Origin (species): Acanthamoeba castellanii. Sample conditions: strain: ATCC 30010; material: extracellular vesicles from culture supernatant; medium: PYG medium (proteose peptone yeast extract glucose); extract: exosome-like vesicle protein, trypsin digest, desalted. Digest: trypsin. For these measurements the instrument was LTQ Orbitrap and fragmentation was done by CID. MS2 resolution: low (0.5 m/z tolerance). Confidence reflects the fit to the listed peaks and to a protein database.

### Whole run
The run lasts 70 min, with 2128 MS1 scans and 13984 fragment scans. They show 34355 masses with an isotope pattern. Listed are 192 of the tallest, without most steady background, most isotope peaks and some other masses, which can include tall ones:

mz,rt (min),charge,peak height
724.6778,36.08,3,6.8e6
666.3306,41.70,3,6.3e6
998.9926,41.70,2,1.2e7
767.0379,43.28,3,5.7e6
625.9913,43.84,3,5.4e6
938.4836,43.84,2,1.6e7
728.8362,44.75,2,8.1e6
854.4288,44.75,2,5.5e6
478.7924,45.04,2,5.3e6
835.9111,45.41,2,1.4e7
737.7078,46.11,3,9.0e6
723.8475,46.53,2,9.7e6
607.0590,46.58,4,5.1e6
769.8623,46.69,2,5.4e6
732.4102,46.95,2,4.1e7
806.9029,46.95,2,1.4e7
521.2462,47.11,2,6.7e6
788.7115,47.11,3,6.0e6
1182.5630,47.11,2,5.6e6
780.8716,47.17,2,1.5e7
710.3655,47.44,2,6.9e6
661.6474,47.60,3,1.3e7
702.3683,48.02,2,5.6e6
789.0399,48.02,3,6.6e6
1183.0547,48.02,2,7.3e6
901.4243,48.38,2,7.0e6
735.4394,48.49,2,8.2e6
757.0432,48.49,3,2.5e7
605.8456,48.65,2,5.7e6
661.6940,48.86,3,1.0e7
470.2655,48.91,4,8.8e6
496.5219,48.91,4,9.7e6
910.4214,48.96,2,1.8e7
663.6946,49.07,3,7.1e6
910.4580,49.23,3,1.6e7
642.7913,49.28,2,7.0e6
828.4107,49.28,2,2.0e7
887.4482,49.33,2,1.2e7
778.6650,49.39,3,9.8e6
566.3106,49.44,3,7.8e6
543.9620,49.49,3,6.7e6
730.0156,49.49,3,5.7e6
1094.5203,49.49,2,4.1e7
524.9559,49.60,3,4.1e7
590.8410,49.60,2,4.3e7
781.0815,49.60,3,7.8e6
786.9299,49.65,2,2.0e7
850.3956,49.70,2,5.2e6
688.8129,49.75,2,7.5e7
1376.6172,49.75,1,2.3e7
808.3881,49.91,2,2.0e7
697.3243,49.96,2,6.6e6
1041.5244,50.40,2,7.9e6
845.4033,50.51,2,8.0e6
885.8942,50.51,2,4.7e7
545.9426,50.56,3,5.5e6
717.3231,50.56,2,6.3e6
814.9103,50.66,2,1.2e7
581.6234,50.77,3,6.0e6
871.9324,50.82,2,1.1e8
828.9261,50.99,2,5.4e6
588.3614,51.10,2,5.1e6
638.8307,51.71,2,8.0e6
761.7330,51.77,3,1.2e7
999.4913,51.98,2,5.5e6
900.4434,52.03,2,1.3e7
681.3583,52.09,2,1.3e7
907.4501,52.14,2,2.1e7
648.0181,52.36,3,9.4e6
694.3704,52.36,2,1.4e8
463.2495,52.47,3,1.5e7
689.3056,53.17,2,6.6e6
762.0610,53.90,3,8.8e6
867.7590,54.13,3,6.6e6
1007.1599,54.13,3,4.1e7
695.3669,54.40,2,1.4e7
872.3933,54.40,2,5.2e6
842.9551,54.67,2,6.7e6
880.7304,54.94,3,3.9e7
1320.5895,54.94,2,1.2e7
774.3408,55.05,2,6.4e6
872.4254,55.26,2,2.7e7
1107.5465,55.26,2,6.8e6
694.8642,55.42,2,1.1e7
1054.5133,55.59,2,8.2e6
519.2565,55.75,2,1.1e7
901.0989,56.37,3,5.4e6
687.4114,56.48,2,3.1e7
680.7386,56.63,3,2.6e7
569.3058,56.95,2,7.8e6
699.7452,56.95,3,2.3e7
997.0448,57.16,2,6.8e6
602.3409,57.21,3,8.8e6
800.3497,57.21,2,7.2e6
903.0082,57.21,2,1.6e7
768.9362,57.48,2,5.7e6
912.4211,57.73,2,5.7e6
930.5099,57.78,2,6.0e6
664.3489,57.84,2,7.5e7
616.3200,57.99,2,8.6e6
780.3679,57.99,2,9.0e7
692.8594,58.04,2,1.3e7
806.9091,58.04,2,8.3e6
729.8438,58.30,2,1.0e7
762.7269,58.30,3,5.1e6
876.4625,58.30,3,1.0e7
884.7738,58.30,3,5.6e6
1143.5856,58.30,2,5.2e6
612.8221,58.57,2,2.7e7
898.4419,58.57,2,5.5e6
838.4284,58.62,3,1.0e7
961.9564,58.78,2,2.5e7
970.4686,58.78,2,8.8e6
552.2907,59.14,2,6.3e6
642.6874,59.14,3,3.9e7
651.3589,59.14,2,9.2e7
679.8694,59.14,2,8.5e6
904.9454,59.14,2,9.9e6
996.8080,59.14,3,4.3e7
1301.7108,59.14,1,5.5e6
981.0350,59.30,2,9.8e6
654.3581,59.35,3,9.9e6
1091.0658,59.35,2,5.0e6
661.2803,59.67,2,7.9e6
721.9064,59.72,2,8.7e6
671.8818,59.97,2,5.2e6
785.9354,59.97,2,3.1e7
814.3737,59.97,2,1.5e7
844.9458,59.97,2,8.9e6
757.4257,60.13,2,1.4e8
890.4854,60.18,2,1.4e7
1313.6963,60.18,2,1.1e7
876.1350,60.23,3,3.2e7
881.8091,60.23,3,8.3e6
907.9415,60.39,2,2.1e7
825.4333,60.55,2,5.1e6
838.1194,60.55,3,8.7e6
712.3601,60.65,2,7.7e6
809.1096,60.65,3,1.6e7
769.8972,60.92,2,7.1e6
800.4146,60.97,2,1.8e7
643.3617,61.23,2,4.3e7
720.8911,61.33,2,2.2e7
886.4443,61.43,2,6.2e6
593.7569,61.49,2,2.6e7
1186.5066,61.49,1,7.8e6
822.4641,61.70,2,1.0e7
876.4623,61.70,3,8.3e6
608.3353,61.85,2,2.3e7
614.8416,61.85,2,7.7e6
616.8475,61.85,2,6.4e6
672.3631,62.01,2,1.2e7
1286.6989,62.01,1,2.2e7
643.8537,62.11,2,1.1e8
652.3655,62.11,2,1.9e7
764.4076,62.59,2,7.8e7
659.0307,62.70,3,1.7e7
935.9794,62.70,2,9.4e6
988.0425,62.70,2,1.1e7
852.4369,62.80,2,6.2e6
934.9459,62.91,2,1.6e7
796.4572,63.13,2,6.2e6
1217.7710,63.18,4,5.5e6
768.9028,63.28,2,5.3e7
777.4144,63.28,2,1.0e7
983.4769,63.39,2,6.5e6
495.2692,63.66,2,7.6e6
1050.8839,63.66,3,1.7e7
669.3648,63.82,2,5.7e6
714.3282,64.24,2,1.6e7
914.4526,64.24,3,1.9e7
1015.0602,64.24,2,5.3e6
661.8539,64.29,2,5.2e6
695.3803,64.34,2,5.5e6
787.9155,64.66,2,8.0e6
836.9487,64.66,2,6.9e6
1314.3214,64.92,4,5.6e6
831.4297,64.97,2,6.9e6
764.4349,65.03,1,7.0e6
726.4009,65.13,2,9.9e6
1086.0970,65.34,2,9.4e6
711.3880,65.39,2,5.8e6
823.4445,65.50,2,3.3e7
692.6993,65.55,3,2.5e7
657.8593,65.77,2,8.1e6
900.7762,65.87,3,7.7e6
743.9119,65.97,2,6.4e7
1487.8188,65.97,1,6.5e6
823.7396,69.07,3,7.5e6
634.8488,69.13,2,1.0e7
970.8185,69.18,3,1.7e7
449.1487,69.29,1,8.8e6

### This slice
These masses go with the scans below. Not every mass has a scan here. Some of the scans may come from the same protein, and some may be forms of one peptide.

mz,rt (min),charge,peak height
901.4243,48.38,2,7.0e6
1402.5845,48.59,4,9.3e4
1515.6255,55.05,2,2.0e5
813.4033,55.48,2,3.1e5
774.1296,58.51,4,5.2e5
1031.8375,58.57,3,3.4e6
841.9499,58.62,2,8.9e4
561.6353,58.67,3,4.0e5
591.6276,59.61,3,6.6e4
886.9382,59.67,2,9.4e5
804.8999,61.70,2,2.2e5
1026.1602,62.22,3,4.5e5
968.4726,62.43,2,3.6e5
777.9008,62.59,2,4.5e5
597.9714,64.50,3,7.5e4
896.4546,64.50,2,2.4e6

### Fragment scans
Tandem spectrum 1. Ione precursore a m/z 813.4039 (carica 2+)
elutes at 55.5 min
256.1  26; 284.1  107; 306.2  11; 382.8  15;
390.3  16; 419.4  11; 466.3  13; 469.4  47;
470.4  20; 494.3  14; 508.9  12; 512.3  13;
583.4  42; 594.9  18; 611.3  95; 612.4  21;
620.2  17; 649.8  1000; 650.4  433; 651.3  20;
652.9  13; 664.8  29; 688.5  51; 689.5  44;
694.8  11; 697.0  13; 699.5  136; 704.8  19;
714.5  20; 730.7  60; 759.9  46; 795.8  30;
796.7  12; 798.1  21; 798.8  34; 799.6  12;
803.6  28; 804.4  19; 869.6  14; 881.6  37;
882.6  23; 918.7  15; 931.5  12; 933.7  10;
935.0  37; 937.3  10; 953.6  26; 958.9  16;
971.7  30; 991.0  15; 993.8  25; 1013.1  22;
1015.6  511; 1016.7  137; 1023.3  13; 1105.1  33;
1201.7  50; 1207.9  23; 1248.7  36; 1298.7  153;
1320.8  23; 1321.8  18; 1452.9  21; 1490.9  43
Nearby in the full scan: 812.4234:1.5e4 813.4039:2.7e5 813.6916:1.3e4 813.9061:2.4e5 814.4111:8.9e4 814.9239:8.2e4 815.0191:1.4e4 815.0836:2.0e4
Call: IDVPWPDDPTAIMR, almost certain, 99%
Source protein: linoleate 8R-lipoxygenase (ACA1_097600, L8GJT1)
Peak annotations:
- y2, 306.2
- y3, 419.4
- a5, 583.4
- b5, 611.3
- b5 13C, 612.4
- y11++, 649.8
- y6, 688.5
- y12++, 699.5
- y7, 803.6
- y7 13C, 804.4
- y9, 1015.6
- y9 13C, 1016.7
- y10, 1201.7
- y11, 1298.7
- b12, 1320.8
- b12 13C, 1321.8

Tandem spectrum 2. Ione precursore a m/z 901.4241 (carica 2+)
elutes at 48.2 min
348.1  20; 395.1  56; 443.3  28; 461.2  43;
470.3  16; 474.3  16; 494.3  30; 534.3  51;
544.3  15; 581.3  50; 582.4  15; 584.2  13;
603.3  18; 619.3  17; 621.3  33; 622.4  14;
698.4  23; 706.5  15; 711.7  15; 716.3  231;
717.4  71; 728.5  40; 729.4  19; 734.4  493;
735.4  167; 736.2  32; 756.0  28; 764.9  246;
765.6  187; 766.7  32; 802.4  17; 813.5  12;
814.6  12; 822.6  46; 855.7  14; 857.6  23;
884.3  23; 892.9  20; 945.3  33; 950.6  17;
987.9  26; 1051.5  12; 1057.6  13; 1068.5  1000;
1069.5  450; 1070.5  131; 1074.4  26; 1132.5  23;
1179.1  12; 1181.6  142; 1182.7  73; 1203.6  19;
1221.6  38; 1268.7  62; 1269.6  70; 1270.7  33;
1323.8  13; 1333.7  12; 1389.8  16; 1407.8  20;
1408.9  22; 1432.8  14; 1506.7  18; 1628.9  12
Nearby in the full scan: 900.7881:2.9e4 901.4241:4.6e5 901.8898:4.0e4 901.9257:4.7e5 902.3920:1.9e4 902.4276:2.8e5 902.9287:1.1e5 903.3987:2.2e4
Call: TGDPYSLPNEFSVGYR, almost certain, 99%
Source protein: linoleate 8R-lipoxygenase (ACA1_097600, L8GJT1)
Peak annotations:
- y3, 395.1
- y4, 494.3
- b5, 534.3
- y5, 581.3
- y5 13C, 582.4
- b6-H2O, 603.3
- b6, 621.3
- b6 13C, 622.4
- b7-H2O, 716.3
- y6, 728.5
- y6 13C, 729.4
- b7, 734.4
- b7 13C, 735.4
- y13-H2O++, 756.0
- y13++, 764.9
- y14++, 822.6
- y7, 857.6
- b9, 945.3
- y9, 1068.5
- y9 13C, 1069.5
- y10, 1181.6
- y10 13C, 1182.7
- b11-H2O, 1203.6
- b11, 1221.6
- y11, 1268.7
- b13, 1407.8
- b13 13C, 1408.9

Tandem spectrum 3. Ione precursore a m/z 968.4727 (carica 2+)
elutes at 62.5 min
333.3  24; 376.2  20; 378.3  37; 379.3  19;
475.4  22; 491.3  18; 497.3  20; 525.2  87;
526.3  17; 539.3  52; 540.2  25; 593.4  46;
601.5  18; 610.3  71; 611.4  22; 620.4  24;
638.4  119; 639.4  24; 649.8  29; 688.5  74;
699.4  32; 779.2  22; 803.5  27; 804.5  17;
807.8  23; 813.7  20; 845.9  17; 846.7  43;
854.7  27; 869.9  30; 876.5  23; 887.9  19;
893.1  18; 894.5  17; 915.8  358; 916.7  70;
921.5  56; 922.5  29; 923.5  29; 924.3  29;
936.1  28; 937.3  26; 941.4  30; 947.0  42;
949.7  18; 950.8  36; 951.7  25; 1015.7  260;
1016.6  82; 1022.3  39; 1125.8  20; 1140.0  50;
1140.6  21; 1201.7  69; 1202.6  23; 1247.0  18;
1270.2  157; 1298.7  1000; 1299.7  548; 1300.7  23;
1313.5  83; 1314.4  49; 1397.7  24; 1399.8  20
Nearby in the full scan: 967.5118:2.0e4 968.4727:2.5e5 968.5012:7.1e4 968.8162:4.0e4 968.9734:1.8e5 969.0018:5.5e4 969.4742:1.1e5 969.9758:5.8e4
Relative to scan 1, the neutral mass is about 310.14 Da heavier. Recurring here: scan 1's y6, y7, y9, y10, y11, y11++ and y12++. Shifted by that mass: that scan's b5 to 921.5 (b7 here).
Call: YFIDVPWPDDPTAIMR, more likely than not, 80%
Source protein: linoleate 8R-lipoxygenase (ACA1_097600, L8GJT1), if the peptide is right
Peak annotations:
- b4, 539.3
- b4 13C, 540.2
- a5, 610.3
- b5-H2O, 620.4
- b5, 638.4
- b5 13C, 639.4
- y11++, 649.8
- y6, 688.5
- y12++, 699.4
- y7, 803.5
- y7 13C, 804.5
- b7, 921.5
- b7 13C, 922.5
- y9, 1015.7
- y9 13C, 1016.6
- y10, 1201.7
- y10 13C, 1202.6
- y11, 1298.7
- y11 13C, 1299.7

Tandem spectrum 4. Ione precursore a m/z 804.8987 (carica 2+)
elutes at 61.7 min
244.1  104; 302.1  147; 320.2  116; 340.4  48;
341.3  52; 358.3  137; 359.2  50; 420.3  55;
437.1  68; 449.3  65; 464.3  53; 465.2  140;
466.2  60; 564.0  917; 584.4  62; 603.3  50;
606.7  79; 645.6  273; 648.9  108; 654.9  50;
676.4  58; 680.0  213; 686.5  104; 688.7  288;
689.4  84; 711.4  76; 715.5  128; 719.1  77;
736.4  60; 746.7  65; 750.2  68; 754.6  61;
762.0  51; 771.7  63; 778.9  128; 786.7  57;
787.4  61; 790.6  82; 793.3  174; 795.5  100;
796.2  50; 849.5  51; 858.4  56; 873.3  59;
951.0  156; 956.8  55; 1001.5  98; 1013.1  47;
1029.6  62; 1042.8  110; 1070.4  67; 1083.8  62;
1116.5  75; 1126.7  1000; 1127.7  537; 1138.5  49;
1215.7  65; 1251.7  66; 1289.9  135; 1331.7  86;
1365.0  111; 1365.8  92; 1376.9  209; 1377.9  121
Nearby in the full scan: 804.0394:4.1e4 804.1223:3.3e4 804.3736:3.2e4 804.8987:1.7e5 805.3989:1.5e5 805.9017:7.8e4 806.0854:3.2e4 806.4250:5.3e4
Call: TMSYPWQMLLNPK, almost certain, 99%
Source protein: linoleate 8R-lipoxygenase (ACA1_097600, L8GJT1)
Peak annotations:
- y2, 244.1
- b3-H2O, 302.1
- b3, 320.2
- y3-NH3, 341.3
- y3, 358.3
- b4-H2O, 465.2
- y9++, 564.0
- y5, 584.4
- y10++, 645.6
- y11-H2O++, 680.0
- y6, 715.5
- y12++, 754.6
- p-H2O++, 796.2
- y8, 1029.6
- y9, 1126.7
- y9 13C, 1127.7
- b9, 1138.5
- b10, 1251.7
- y10, 1289.9
- b11, 1365.8
- y11, 1376.9
- y11 13C, 1377.9

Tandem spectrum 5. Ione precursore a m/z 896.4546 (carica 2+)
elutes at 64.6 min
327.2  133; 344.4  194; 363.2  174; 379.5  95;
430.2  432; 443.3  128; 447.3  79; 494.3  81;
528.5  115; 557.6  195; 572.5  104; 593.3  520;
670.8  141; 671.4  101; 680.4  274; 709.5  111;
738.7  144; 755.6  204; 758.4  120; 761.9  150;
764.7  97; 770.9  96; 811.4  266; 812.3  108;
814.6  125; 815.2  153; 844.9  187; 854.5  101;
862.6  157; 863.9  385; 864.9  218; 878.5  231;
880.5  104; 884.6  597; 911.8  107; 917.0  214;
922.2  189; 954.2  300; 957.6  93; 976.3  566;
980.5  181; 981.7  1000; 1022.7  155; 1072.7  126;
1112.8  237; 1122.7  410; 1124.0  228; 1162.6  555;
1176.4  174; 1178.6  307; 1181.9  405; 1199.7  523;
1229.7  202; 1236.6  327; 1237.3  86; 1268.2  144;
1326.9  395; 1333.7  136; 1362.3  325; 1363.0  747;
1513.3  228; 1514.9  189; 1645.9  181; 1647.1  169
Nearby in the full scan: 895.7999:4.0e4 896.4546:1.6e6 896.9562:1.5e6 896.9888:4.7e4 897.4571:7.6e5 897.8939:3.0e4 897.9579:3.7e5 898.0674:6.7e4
Call: TVLEINPLTMSYPWQ, almost certain, 99%
Source protein: linoleate 8R-lipoxygenase (ACA1_097600, L8GJT1)
Peak annotations:
- y3, 430.2
- b4, 443.3
- a5, 528.5
- y4, 593.3
- y5, 680.4
- y6, 811.4
- y6 13C, 812.3
- b8-H2O, 862.6
- b8, 880.5
- b9, 981.7
- b10, 1112.8
- y9, 1122.7
- b11, 1199.7
- y10, 1236.6
- b12, 1363.0
- b14, 1645.9

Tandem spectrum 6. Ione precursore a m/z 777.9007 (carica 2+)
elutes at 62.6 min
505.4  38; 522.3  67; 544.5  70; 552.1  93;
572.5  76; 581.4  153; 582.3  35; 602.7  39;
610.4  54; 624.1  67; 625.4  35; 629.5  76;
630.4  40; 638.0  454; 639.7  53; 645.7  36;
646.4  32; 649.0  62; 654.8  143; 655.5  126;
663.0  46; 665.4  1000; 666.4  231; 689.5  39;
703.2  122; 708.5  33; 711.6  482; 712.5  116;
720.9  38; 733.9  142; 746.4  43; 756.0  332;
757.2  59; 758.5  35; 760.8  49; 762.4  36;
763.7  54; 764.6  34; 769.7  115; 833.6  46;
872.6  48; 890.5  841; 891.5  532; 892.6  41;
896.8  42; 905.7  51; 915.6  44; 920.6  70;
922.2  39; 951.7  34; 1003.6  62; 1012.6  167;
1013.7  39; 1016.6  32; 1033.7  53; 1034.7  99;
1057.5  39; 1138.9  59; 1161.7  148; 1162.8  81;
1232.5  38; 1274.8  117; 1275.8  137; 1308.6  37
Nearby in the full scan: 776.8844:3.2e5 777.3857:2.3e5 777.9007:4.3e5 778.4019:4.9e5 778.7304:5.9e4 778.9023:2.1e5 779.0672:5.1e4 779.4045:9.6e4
Call: WHDLIPASLQIFD, almost certain, 99%
Source protein: linoleate 8R-lipoxygenase (ACA1_097600, L8GJT1)
Peak annotations:
- y4-NH3, 505.4
- y4, 522.3
- b10++, 581.4
- b11++, 638.0
- b5, 665.4
- b5 13C, 666.4
- b12++, 711.6
- b6, 762.4
- b7, 833.6
- y8-H2O, 872.6
- y8, 890.5
- y8 13C, 891.5
- b8, 920.6
- y9, 1003.6
- b9, 1033.7
- b10, 1161.7
- b10 13C, 1162.8
- b11, 1274.8

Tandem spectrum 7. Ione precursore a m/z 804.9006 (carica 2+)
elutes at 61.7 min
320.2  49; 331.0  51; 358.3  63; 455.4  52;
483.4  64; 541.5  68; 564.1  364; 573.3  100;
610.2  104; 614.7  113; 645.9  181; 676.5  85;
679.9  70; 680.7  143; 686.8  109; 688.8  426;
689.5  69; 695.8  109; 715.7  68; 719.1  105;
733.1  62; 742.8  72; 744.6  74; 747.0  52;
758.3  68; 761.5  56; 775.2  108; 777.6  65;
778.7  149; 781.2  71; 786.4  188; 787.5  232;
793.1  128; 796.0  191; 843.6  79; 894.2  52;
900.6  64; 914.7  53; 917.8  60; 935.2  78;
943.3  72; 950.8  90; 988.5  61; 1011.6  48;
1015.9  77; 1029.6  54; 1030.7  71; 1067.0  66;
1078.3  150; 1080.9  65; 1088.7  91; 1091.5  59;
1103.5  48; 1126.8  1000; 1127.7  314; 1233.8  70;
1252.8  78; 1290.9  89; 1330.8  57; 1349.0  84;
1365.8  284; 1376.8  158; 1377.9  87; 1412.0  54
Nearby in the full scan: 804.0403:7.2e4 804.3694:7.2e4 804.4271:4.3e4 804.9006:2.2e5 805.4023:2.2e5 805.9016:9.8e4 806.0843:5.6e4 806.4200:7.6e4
The same precursor as scan 4 and at about the same time. Shared peaks include that scan's b3, b11, y3, y6, y8, y9, y9++ and y11.
Call: TMSYPWQMLLNPK, almost certain, 99%
Source protein: linoleate 8R-lipoxygenase (ACA1_097600, L8GJT1)
Peak annotations:
- b3, 320.2
- y3, 358.3
- a4, 455.4
- b4, 483.4
- y9++, 564.1
- y11++, 688.8
- y6, 715.7
- p-H2O++, 796.0
- y7, 843.6
- y8, 1029.6
- y9, 1126.8
- y9 13C, 1127.7
- b10-H2O, 1233.8
- b11, 1365.8
- y11, 1376.8
- y11 13C, 1377.9

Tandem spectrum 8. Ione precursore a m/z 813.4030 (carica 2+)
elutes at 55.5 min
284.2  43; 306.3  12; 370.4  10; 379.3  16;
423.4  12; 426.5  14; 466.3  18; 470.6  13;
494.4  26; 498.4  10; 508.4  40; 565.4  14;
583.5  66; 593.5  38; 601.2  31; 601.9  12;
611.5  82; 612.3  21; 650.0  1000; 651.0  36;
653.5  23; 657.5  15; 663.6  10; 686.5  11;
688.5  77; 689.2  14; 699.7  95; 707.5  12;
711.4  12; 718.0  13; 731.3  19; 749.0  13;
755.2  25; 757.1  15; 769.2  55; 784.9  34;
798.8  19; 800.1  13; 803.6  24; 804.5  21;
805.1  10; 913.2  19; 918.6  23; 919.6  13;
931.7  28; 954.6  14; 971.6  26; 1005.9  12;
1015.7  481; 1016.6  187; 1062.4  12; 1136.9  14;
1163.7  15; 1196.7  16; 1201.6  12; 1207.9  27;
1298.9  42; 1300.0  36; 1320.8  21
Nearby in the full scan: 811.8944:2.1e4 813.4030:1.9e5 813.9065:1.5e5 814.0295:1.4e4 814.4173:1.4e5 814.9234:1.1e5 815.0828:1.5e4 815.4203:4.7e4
The same precursor as scan 1 and at about the same time. Recurring here: scan 1's b5, b12, y6, y7, y9, y11, y11++ and y12++.
Call: IDVPWPDDPTAIMR, almost certain, 99%
Source protein: linoleate 8R-lipoxygenase (ACA1_097600, L8GJT1)
Peak annotations:
- y9++, 508.4
- a5, 583.5
- b5-H2O, 593.5
- b5, 611.5
- b5 13C, 612.3
- y11++, 650.0
- y6, 688.5
- y12++, 699.7
- y7, 803.6
- y8, 918.6
- y8 13C, 919.6
- y9, 1015.7
- y9 13C, 1016.6
- b11, 1207.9
- y11, 1298.9
- y11 13C, 1300.0
- b12, 1320.8

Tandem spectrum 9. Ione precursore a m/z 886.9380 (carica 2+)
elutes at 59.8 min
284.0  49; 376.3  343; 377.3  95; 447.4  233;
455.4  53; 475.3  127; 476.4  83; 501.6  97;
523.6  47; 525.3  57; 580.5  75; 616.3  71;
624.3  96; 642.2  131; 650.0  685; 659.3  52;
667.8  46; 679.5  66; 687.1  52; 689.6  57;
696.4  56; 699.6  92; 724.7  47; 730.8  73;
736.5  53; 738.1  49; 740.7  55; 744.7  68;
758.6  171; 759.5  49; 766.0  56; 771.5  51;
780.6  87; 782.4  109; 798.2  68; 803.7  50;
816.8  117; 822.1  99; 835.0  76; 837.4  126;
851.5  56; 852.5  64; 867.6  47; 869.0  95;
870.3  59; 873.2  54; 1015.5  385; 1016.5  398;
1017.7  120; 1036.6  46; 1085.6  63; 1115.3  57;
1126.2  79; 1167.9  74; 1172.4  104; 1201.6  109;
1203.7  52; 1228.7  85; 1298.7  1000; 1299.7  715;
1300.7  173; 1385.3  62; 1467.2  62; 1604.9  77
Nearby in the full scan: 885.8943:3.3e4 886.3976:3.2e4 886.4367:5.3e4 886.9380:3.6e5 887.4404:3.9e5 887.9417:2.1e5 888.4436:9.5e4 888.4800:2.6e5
Against scan 1, the neutral mass is about 147.07 Da heavier. Recurring here: that scan's y9, y10, y11, y11++ and y12++. Shifted by that mass: scan 1's b5 to 758.6 (b6 here).
Call: FIDVPWPDDPTAIMR, almost certain, 99%
Source protein: linoleate 8R-lipoxygenase (ACA1_097600, L8GJT1)
Peak annotations:
- b3, 376.3
- b3 13C, 377.3
- a4, 447.4
- b4, 475.3
- y11++, 650.0
- y12++, 699.6
- b6, 758.6
- b6 13C, 759.5
- b7-H2O, 837.4
- y9, 1015.5
- b9, 1085.6
- y10, 1201.6
- y11, 1298.7
- y11 13C, 1299.7

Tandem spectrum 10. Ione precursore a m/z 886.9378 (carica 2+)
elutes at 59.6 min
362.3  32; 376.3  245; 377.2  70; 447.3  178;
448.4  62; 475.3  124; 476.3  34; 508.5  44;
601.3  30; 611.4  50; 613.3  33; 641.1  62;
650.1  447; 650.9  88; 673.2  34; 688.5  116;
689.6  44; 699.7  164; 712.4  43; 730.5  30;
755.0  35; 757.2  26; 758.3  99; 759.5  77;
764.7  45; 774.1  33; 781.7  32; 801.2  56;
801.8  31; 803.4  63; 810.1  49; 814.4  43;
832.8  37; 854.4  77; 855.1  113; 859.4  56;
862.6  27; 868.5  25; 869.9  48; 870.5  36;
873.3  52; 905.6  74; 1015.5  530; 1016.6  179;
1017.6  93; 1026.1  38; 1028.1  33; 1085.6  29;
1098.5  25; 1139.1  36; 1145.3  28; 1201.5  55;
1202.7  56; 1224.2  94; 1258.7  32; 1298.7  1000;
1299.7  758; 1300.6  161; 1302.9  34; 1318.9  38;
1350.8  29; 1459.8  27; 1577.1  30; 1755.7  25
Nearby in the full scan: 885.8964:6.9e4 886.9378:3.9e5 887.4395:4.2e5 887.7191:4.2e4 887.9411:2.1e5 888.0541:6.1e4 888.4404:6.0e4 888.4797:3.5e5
The same precursor as scan 9 and at about the same time. The peaks in common include that scan's b4, b6, b9, y9, y10, y11, y11++ and y12++.
Call: FIDVPWPDDPTAIMR, almost certain, 99%
Source protein: linoleate 8R-lipoxygenase (ACA1_097600, L8GJT1)
Peak annotations:
- b3, 376.3
- b3 13C, 377.2
- a4, 447.3
- b4, 475.3
- b4 13C, 476.3
- y9++, 508.5
- y11++, 650.1
- y6, 688.5
- y6 13C, 689.6
- y12++, 699.7
- a6, 730.5
- b6, 758.3
- y7, 803.4
- y9, 1015.5
- y9 13C, 1016.6
- b9, 1085.6
- y10, 1201.5
- y11, 1298.7
- y11 13C, 1299.7

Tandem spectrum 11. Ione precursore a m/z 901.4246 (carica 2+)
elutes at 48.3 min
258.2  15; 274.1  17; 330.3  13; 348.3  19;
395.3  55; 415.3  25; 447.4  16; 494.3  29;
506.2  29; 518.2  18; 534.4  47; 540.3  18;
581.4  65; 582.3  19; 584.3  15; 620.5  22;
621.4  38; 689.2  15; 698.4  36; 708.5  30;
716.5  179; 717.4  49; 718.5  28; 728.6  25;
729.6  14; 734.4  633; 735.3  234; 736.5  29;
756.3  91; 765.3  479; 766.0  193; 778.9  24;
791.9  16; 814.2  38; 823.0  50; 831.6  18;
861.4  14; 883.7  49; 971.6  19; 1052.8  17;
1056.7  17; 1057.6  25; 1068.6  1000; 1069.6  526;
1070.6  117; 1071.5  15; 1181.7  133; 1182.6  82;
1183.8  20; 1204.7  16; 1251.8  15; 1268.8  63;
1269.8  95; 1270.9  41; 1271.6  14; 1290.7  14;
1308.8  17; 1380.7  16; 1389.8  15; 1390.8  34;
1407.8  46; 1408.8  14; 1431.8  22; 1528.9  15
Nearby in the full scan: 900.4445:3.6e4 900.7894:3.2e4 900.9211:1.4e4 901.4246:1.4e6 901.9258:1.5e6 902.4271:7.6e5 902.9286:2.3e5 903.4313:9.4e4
The same precursor as scan 2 and at about the same time. Recurring here: scan 2's y3, y4, y5, y6, y9, y10, y11 and y13++.
Call: TGDPYSLPNEFSVGYR, almost certain, 99%
Source protein: linoleate 8R-lipoxygenase (ACA1_097600, L8GJT1)
Peak annotations:
- y3, 395.3
- y4, 494.3
- a5, 506.2
- b5, 534.4
- y5, 581.4
- y5 13C, 582.3
- b6, 621.4
- b7-H2O, 716.5
- y6, 728.6
- y6 13C, 729.6
- b7, 734.4
- b7 13C, 735.3
- y13-H2O++, 756.3
- y13++, 765.3
- b10-NH3, 1057.6
- y9, 1068.6
- y9 13C, 1069.6
- y10, 1181.7
- y10 13C, 1182.6
- y11, 1268.8
- b13-H2O, 1389.8
- b13-NH3, 1390.8
- b13, 1407.8
- b13 13C, 1408.8
- y12, 1431.8

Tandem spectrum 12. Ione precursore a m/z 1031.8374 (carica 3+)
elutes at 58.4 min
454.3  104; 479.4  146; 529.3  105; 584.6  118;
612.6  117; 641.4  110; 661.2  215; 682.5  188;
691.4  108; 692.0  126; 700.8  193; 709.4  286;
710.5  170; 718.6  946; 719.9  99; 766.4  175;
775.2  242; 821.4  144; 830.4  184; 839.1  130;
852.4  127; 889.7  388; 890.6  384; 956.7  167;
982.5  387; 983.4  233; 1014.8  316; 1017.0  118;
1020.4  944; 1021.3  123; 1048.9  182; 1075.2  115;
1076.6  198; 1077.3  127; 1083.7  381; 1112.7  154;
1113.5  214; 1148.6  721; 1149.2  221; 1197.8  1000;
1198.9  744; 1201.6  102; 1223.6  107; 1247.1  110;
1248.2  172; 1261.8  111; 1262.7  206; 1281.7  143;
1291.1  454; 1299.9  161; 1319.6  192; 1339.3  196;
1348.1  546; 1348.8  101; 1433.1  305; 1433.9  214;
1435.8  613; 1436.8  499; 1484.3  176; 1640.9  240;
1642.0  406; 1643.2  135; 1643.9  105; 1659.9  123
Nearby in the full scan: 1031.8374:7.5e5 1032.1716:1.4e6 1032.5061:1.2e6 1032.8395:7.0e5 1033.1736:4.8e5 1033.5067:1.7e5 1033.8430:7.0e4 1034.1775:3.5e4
Call: QTGINSVVEAMSVTQIPDFHSGIQDTYR, almost certain, 99%
Source protein: linoleate 8R-lipoxygenase (ACA1_097600, L8GJT1)
Peak annotations:
- y5 or b7-H2O, 682.5
- b14++, 709.4
- y12++, 718.6
- y14++, 839.1
- y7, 852.4
- y15++, 889.7
- y17++, 982.5
- y9, 1076.6
- y19++, 1083.7
- b21-H2O++ or b11-H2O, 1112.7
- b11-NH3, 1113.5
- y21++, 1197.8
- y10, 1223.6
- y22++, 1247.1
- b24-H2O++, 1261.8
- y24++, 1348.1
- y26++, 1433.1
- y12, 1435.8
- y12 13C, 1436.8

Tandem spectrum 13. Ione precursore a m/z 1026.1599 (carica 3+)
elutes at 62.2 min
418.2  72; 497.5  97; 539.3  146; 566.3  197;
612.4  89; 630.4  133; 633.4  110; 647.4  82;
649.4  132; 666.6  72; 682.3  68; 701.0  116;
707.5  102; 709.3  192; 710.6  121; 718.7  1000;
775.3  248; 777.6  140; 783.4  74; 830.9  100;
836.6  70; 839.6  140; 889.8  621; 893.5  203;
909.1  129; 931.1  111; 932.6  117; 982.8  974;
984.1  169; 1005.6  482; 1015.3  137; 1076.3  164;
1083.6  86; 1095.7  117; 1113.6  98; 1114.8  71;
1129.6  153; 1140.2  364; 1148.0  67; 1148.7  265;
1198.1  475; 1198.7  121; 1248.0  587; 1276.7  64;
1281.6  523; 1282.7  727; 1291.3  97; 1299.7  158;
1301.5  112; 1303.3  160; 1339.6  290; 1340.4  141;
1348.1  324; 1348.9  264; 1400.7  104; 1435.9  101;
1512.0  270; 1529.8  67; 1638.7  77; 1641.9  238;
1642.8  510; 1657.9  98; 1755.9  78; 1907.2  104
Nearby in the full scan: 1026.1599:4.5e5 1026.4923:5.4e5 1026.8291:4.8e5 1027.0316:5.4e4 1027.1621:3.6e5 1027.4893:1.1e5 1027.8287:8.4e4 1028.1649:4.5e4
Compared with scan 12, the neutral mass is about 17.03 Da lighter. Shared peaks include that scan's y9, y12, y12++, y15++, y17++, y19++ and y24++. Shifted by that mass, divided by the ion's charge: scan 12's b14++ to 701.0.
Call: [-17.0265]-QTGINSVVEAMSVTQIPDFHSGIQDTYR, highly likely, 90%
Source protein: linoleate 8R-lipoxygenase (ACA1_097600, L8GJT1)
Peak annotations:
- b5, 497.5
- b6-H2O, 566.3
- y10++, 612.4
- b7-NH3, 666.6
- y5, 682.3
- b14++, 701.0
- y12++, 718.7
- y15++, 889.8
- b9-H2O, 893.5
- y17++, 982.8
- y9, 1076.3
- y19++, 1083.6
- b11-H2O, 1095.7
- b11, 1113.6
- y20++, 1148.0
- b13-H2O or y23-H2O++, 1281.6
- b13-NH3, 1282.7
- b13, 1299.7
- y24++, 1348.1
- b14, 1400.7
- y12, 1435.9
- b16, 1641.9

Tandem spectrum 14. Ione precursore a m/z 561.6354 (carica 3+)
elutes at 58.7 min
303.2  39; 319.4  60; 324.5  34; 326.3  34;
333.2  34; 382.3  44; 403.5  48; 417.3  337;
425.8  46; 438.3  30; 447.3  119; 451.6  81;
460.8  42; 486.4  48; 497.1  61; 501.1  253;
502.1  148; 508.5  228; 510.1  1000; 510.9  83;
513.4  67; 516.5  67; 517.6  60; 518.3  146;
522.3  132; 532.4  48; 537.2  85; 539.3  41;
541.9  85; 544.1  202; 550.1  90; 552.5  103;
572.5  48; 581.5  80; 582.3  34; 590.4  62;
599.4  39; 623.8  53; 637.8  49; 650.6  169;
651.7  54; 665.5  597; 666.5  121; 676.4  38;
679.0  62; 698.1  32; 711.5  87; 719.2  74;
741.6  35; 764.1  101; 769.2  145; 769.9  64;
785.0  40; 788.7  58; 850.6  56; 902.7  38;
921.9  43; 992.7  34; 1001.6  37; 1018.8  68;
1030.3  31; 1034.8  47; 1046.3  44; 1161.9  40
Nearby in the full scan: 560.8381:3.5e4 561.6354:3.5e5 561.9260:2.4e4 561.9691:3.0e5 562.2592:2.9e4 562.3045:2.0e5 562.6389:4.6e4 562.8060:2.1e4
Compared with scan 6, this peptide measures about 128.10 Da heavier. Recurring here: that scan's b5, b10, b10++ and b12++. Shifted by that mass: that scan's y4 to 650.6 (y5 here), y8 to 1018.8 (y9 here).
Call: WHDLIPASLQIFDK, almost certain, 99%
Source protein: linoleate 8R-lipoxygenase (ACA1_097600, L8GJT1)
Peak annotations:
- b7++, 417.3
- y9-H2O++, 501.1
- b9-H2O++, 508.5
- y9++, 510.1
- y4, 522.3
- b4, 552.5
- b10++, 581.5
- y5, 650.6
- y5 13C, 651.7
- b5, 665.5
- b5 13C, 666.5
- b12++, 711.5
- b13++, 769.2
- y7, 850.6
- y8, 921.9
- y9, 1018.8
- b10, 1161.9

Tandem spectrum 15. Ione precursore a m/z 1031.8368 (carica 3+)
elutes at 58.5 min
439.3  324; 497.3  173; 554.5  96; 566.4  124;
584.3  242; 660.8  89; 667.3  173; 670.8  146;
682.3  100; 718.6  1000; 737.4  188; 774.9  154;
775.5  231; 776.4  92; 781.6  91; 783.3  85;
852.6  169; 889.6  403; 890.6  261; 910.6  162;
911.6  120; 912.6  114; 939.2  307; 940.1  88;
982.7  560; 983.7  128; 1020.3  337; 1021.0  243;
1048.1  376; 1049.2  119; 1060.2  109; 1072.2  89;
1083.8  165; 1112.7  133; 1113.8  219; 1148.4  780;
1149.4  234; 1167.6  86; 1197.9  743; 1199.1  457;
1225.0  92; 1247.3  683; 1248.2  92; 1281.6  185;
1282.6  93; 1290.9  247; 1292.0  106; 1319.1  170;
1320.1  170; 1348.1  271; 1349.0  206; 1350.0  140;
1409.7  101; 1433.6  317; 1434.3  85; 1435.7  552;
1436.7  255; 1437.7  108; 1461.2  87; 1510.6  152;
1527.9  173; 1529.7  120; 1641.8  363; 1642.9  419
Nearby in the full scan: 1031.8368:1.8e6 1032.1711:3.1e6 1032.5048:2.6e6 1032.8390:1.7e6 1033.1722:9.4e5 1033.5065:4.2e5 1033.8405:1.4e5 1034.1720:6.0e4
The same precursor as scan 12 and at about the same time. Recurring here: scan 12's y12, y12++, y15++, y17++, y19++, y21++, y22++ and y24++.
Call: QTGINSVVEAMSVTQIPDFHSGIQDTYR, almost certain, 99%
Source protein: linoleate 8R-lipoxygenase (ACA1_097600, L8GJT1)
Peak annotations:
- y3, 439.3
- b5-NH3, 497.3
- y4, 554.5
- b6-NH3, 584.3
- y5, 682.3
- y12++, 718.6
- y13++, 774.9
- y7, 852.6
- y15++, 889.6
- y16++, 939.2
- y17++, 982.7
- y18++, 1048.1
- y19++, 1083.8
- b21-H2O++ or b11-H2O, 1112.7
- y20++, 1148.4
- y21++, 1197.9
- y22++, 1247.3
- y23++, 1290.9
- y24++, 1348.1
- y12, 1435.7
- y12 13C, 1436.7

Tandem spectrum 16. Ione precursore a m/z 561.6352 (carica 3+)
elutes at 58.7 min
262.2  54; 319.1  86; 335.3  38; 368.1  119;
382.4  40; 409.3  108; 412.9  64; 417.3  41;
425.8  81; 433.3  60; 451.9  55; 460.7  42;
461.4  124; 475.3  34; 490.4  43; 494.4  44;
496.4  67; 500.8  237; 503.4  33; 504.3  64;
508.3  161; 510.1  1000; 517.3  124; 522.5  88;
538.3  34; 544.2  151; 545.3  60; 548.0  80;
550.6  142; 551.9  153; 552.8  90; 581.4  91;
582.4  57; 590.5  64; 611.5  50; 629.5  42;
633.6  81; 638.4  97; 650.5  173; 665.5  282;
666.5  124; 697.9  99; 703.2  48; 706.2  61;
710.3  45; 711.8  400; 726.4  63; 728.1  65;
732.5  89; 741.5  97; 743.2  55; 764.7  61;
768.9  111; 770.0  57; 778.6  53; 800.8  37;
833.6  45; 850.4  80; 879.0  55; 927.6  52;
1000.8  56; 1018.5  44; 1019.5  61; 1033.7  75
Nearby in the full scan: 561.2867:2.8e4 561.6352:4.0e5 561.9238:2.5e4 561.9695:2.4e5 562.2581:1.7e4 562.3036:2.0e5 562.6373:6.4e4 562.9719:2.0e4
Same precursor as scan 14 and at about the same time. The peaks in common include that scan's b5, b10++, b12++, b13++, y4, y5 and y9++.
Call: WHDLIPASLQIFDK, almost certain, 99%
Source protein: linoleate 8R-lipoxygenase (ACA1_097600, L8GJT1)
Peak annotations:
- y2, 262.2
- y3, 409.3
- y7++, 425.8
- y9-H2O++, 500.8
- b9-H2O++, 508.3
- y9++, 510.1
- b9++, 517.3
- y4, 522.5
- b10++, 581.4
- y5, 650.5
- b5, 665.5
- b5 13C, 666.5
- b12++, 711.8
- b13++, 768.9
- b7, 833.6
- b9, 1033.7

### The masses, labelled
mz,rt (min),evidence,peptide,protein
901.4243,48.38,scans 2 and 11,TGDPYSLPNEFSVGYR,linoleate 8R-lipoxygenase (L8GJT1)
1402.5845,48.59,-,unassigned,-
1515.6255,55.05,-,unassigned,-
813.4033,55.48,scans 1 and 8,IDVPWPDDPTAIMR,linoleate 8R-lipoxygenase (L8GJT1)
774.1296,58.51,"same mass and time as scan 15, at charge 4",QTGINSVVEAMSVTQIPDFHSGIQDTYR,linoleate 8R-lipoxygenase (L8GJT1)
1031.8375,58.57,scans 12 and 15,QTGINSVVEAMSVTQIPDFHSGIQDTYR,linoleate 8R-lipoxygenase (L8GJT1)
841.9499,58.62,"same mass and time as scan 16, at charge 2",WHDLIPASLQIFDK,linoleate 8R-lipoxygenase (L8GJT1)
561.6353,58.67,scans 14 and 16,WHDLIPASLQIFDK,linoleate 8R-lipoxygenase (L8GJT1)
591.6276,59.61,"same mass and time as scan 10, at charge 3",FIDVPWPDDPTAIMR,linoleate 8R-lipoxygenase (L8GJT1)
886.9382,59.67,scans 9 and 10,FIDVPWPDDPTAIMR,linoleate 8R-lipoxygenase (L8GJT1)
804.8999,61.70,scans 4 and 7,TMSYPWQMLLNPK,linoleate 8R-lipoxygenase (L8GJT1)
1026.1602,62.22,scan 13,[-17.0265]-QTGINSVVEAMSVTQIPDFHSGIQDTYR,linoleate 8R-lipoxygenase (L8GJT1)
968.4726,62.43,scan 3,YFIDVPWPDDPTAIMR (uncertain),"linoleate 8R-lipoxygenase (L8GJT1), if the peptide is right"
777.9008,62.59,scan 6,WHDLIPASLQIFD,linoleate 8R-lipoxygenase (L8GJT1)
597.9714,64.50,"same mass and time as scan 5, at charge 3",TVLEINPLTMSYPWQ,linoleate 8R-lipoxygenase (L8GJT1)
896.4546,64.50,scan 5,TVLEINPLTMSYPWQ,linoleate 8R-lipoxygenase (L8GJT1)

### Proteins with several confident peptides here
- Scans 1, 2, 4, 5, 6, 7, 8, 9, 10, 11, 12, 13, 14, 15 and 16: 8 peptides of linoleate 8R-lipoxygenase (ACA1_097600, L8GJT1). These scans cover residues 381-395, 401-451 and 473-500 of its 1175 residues. Scan 3 may belong here too.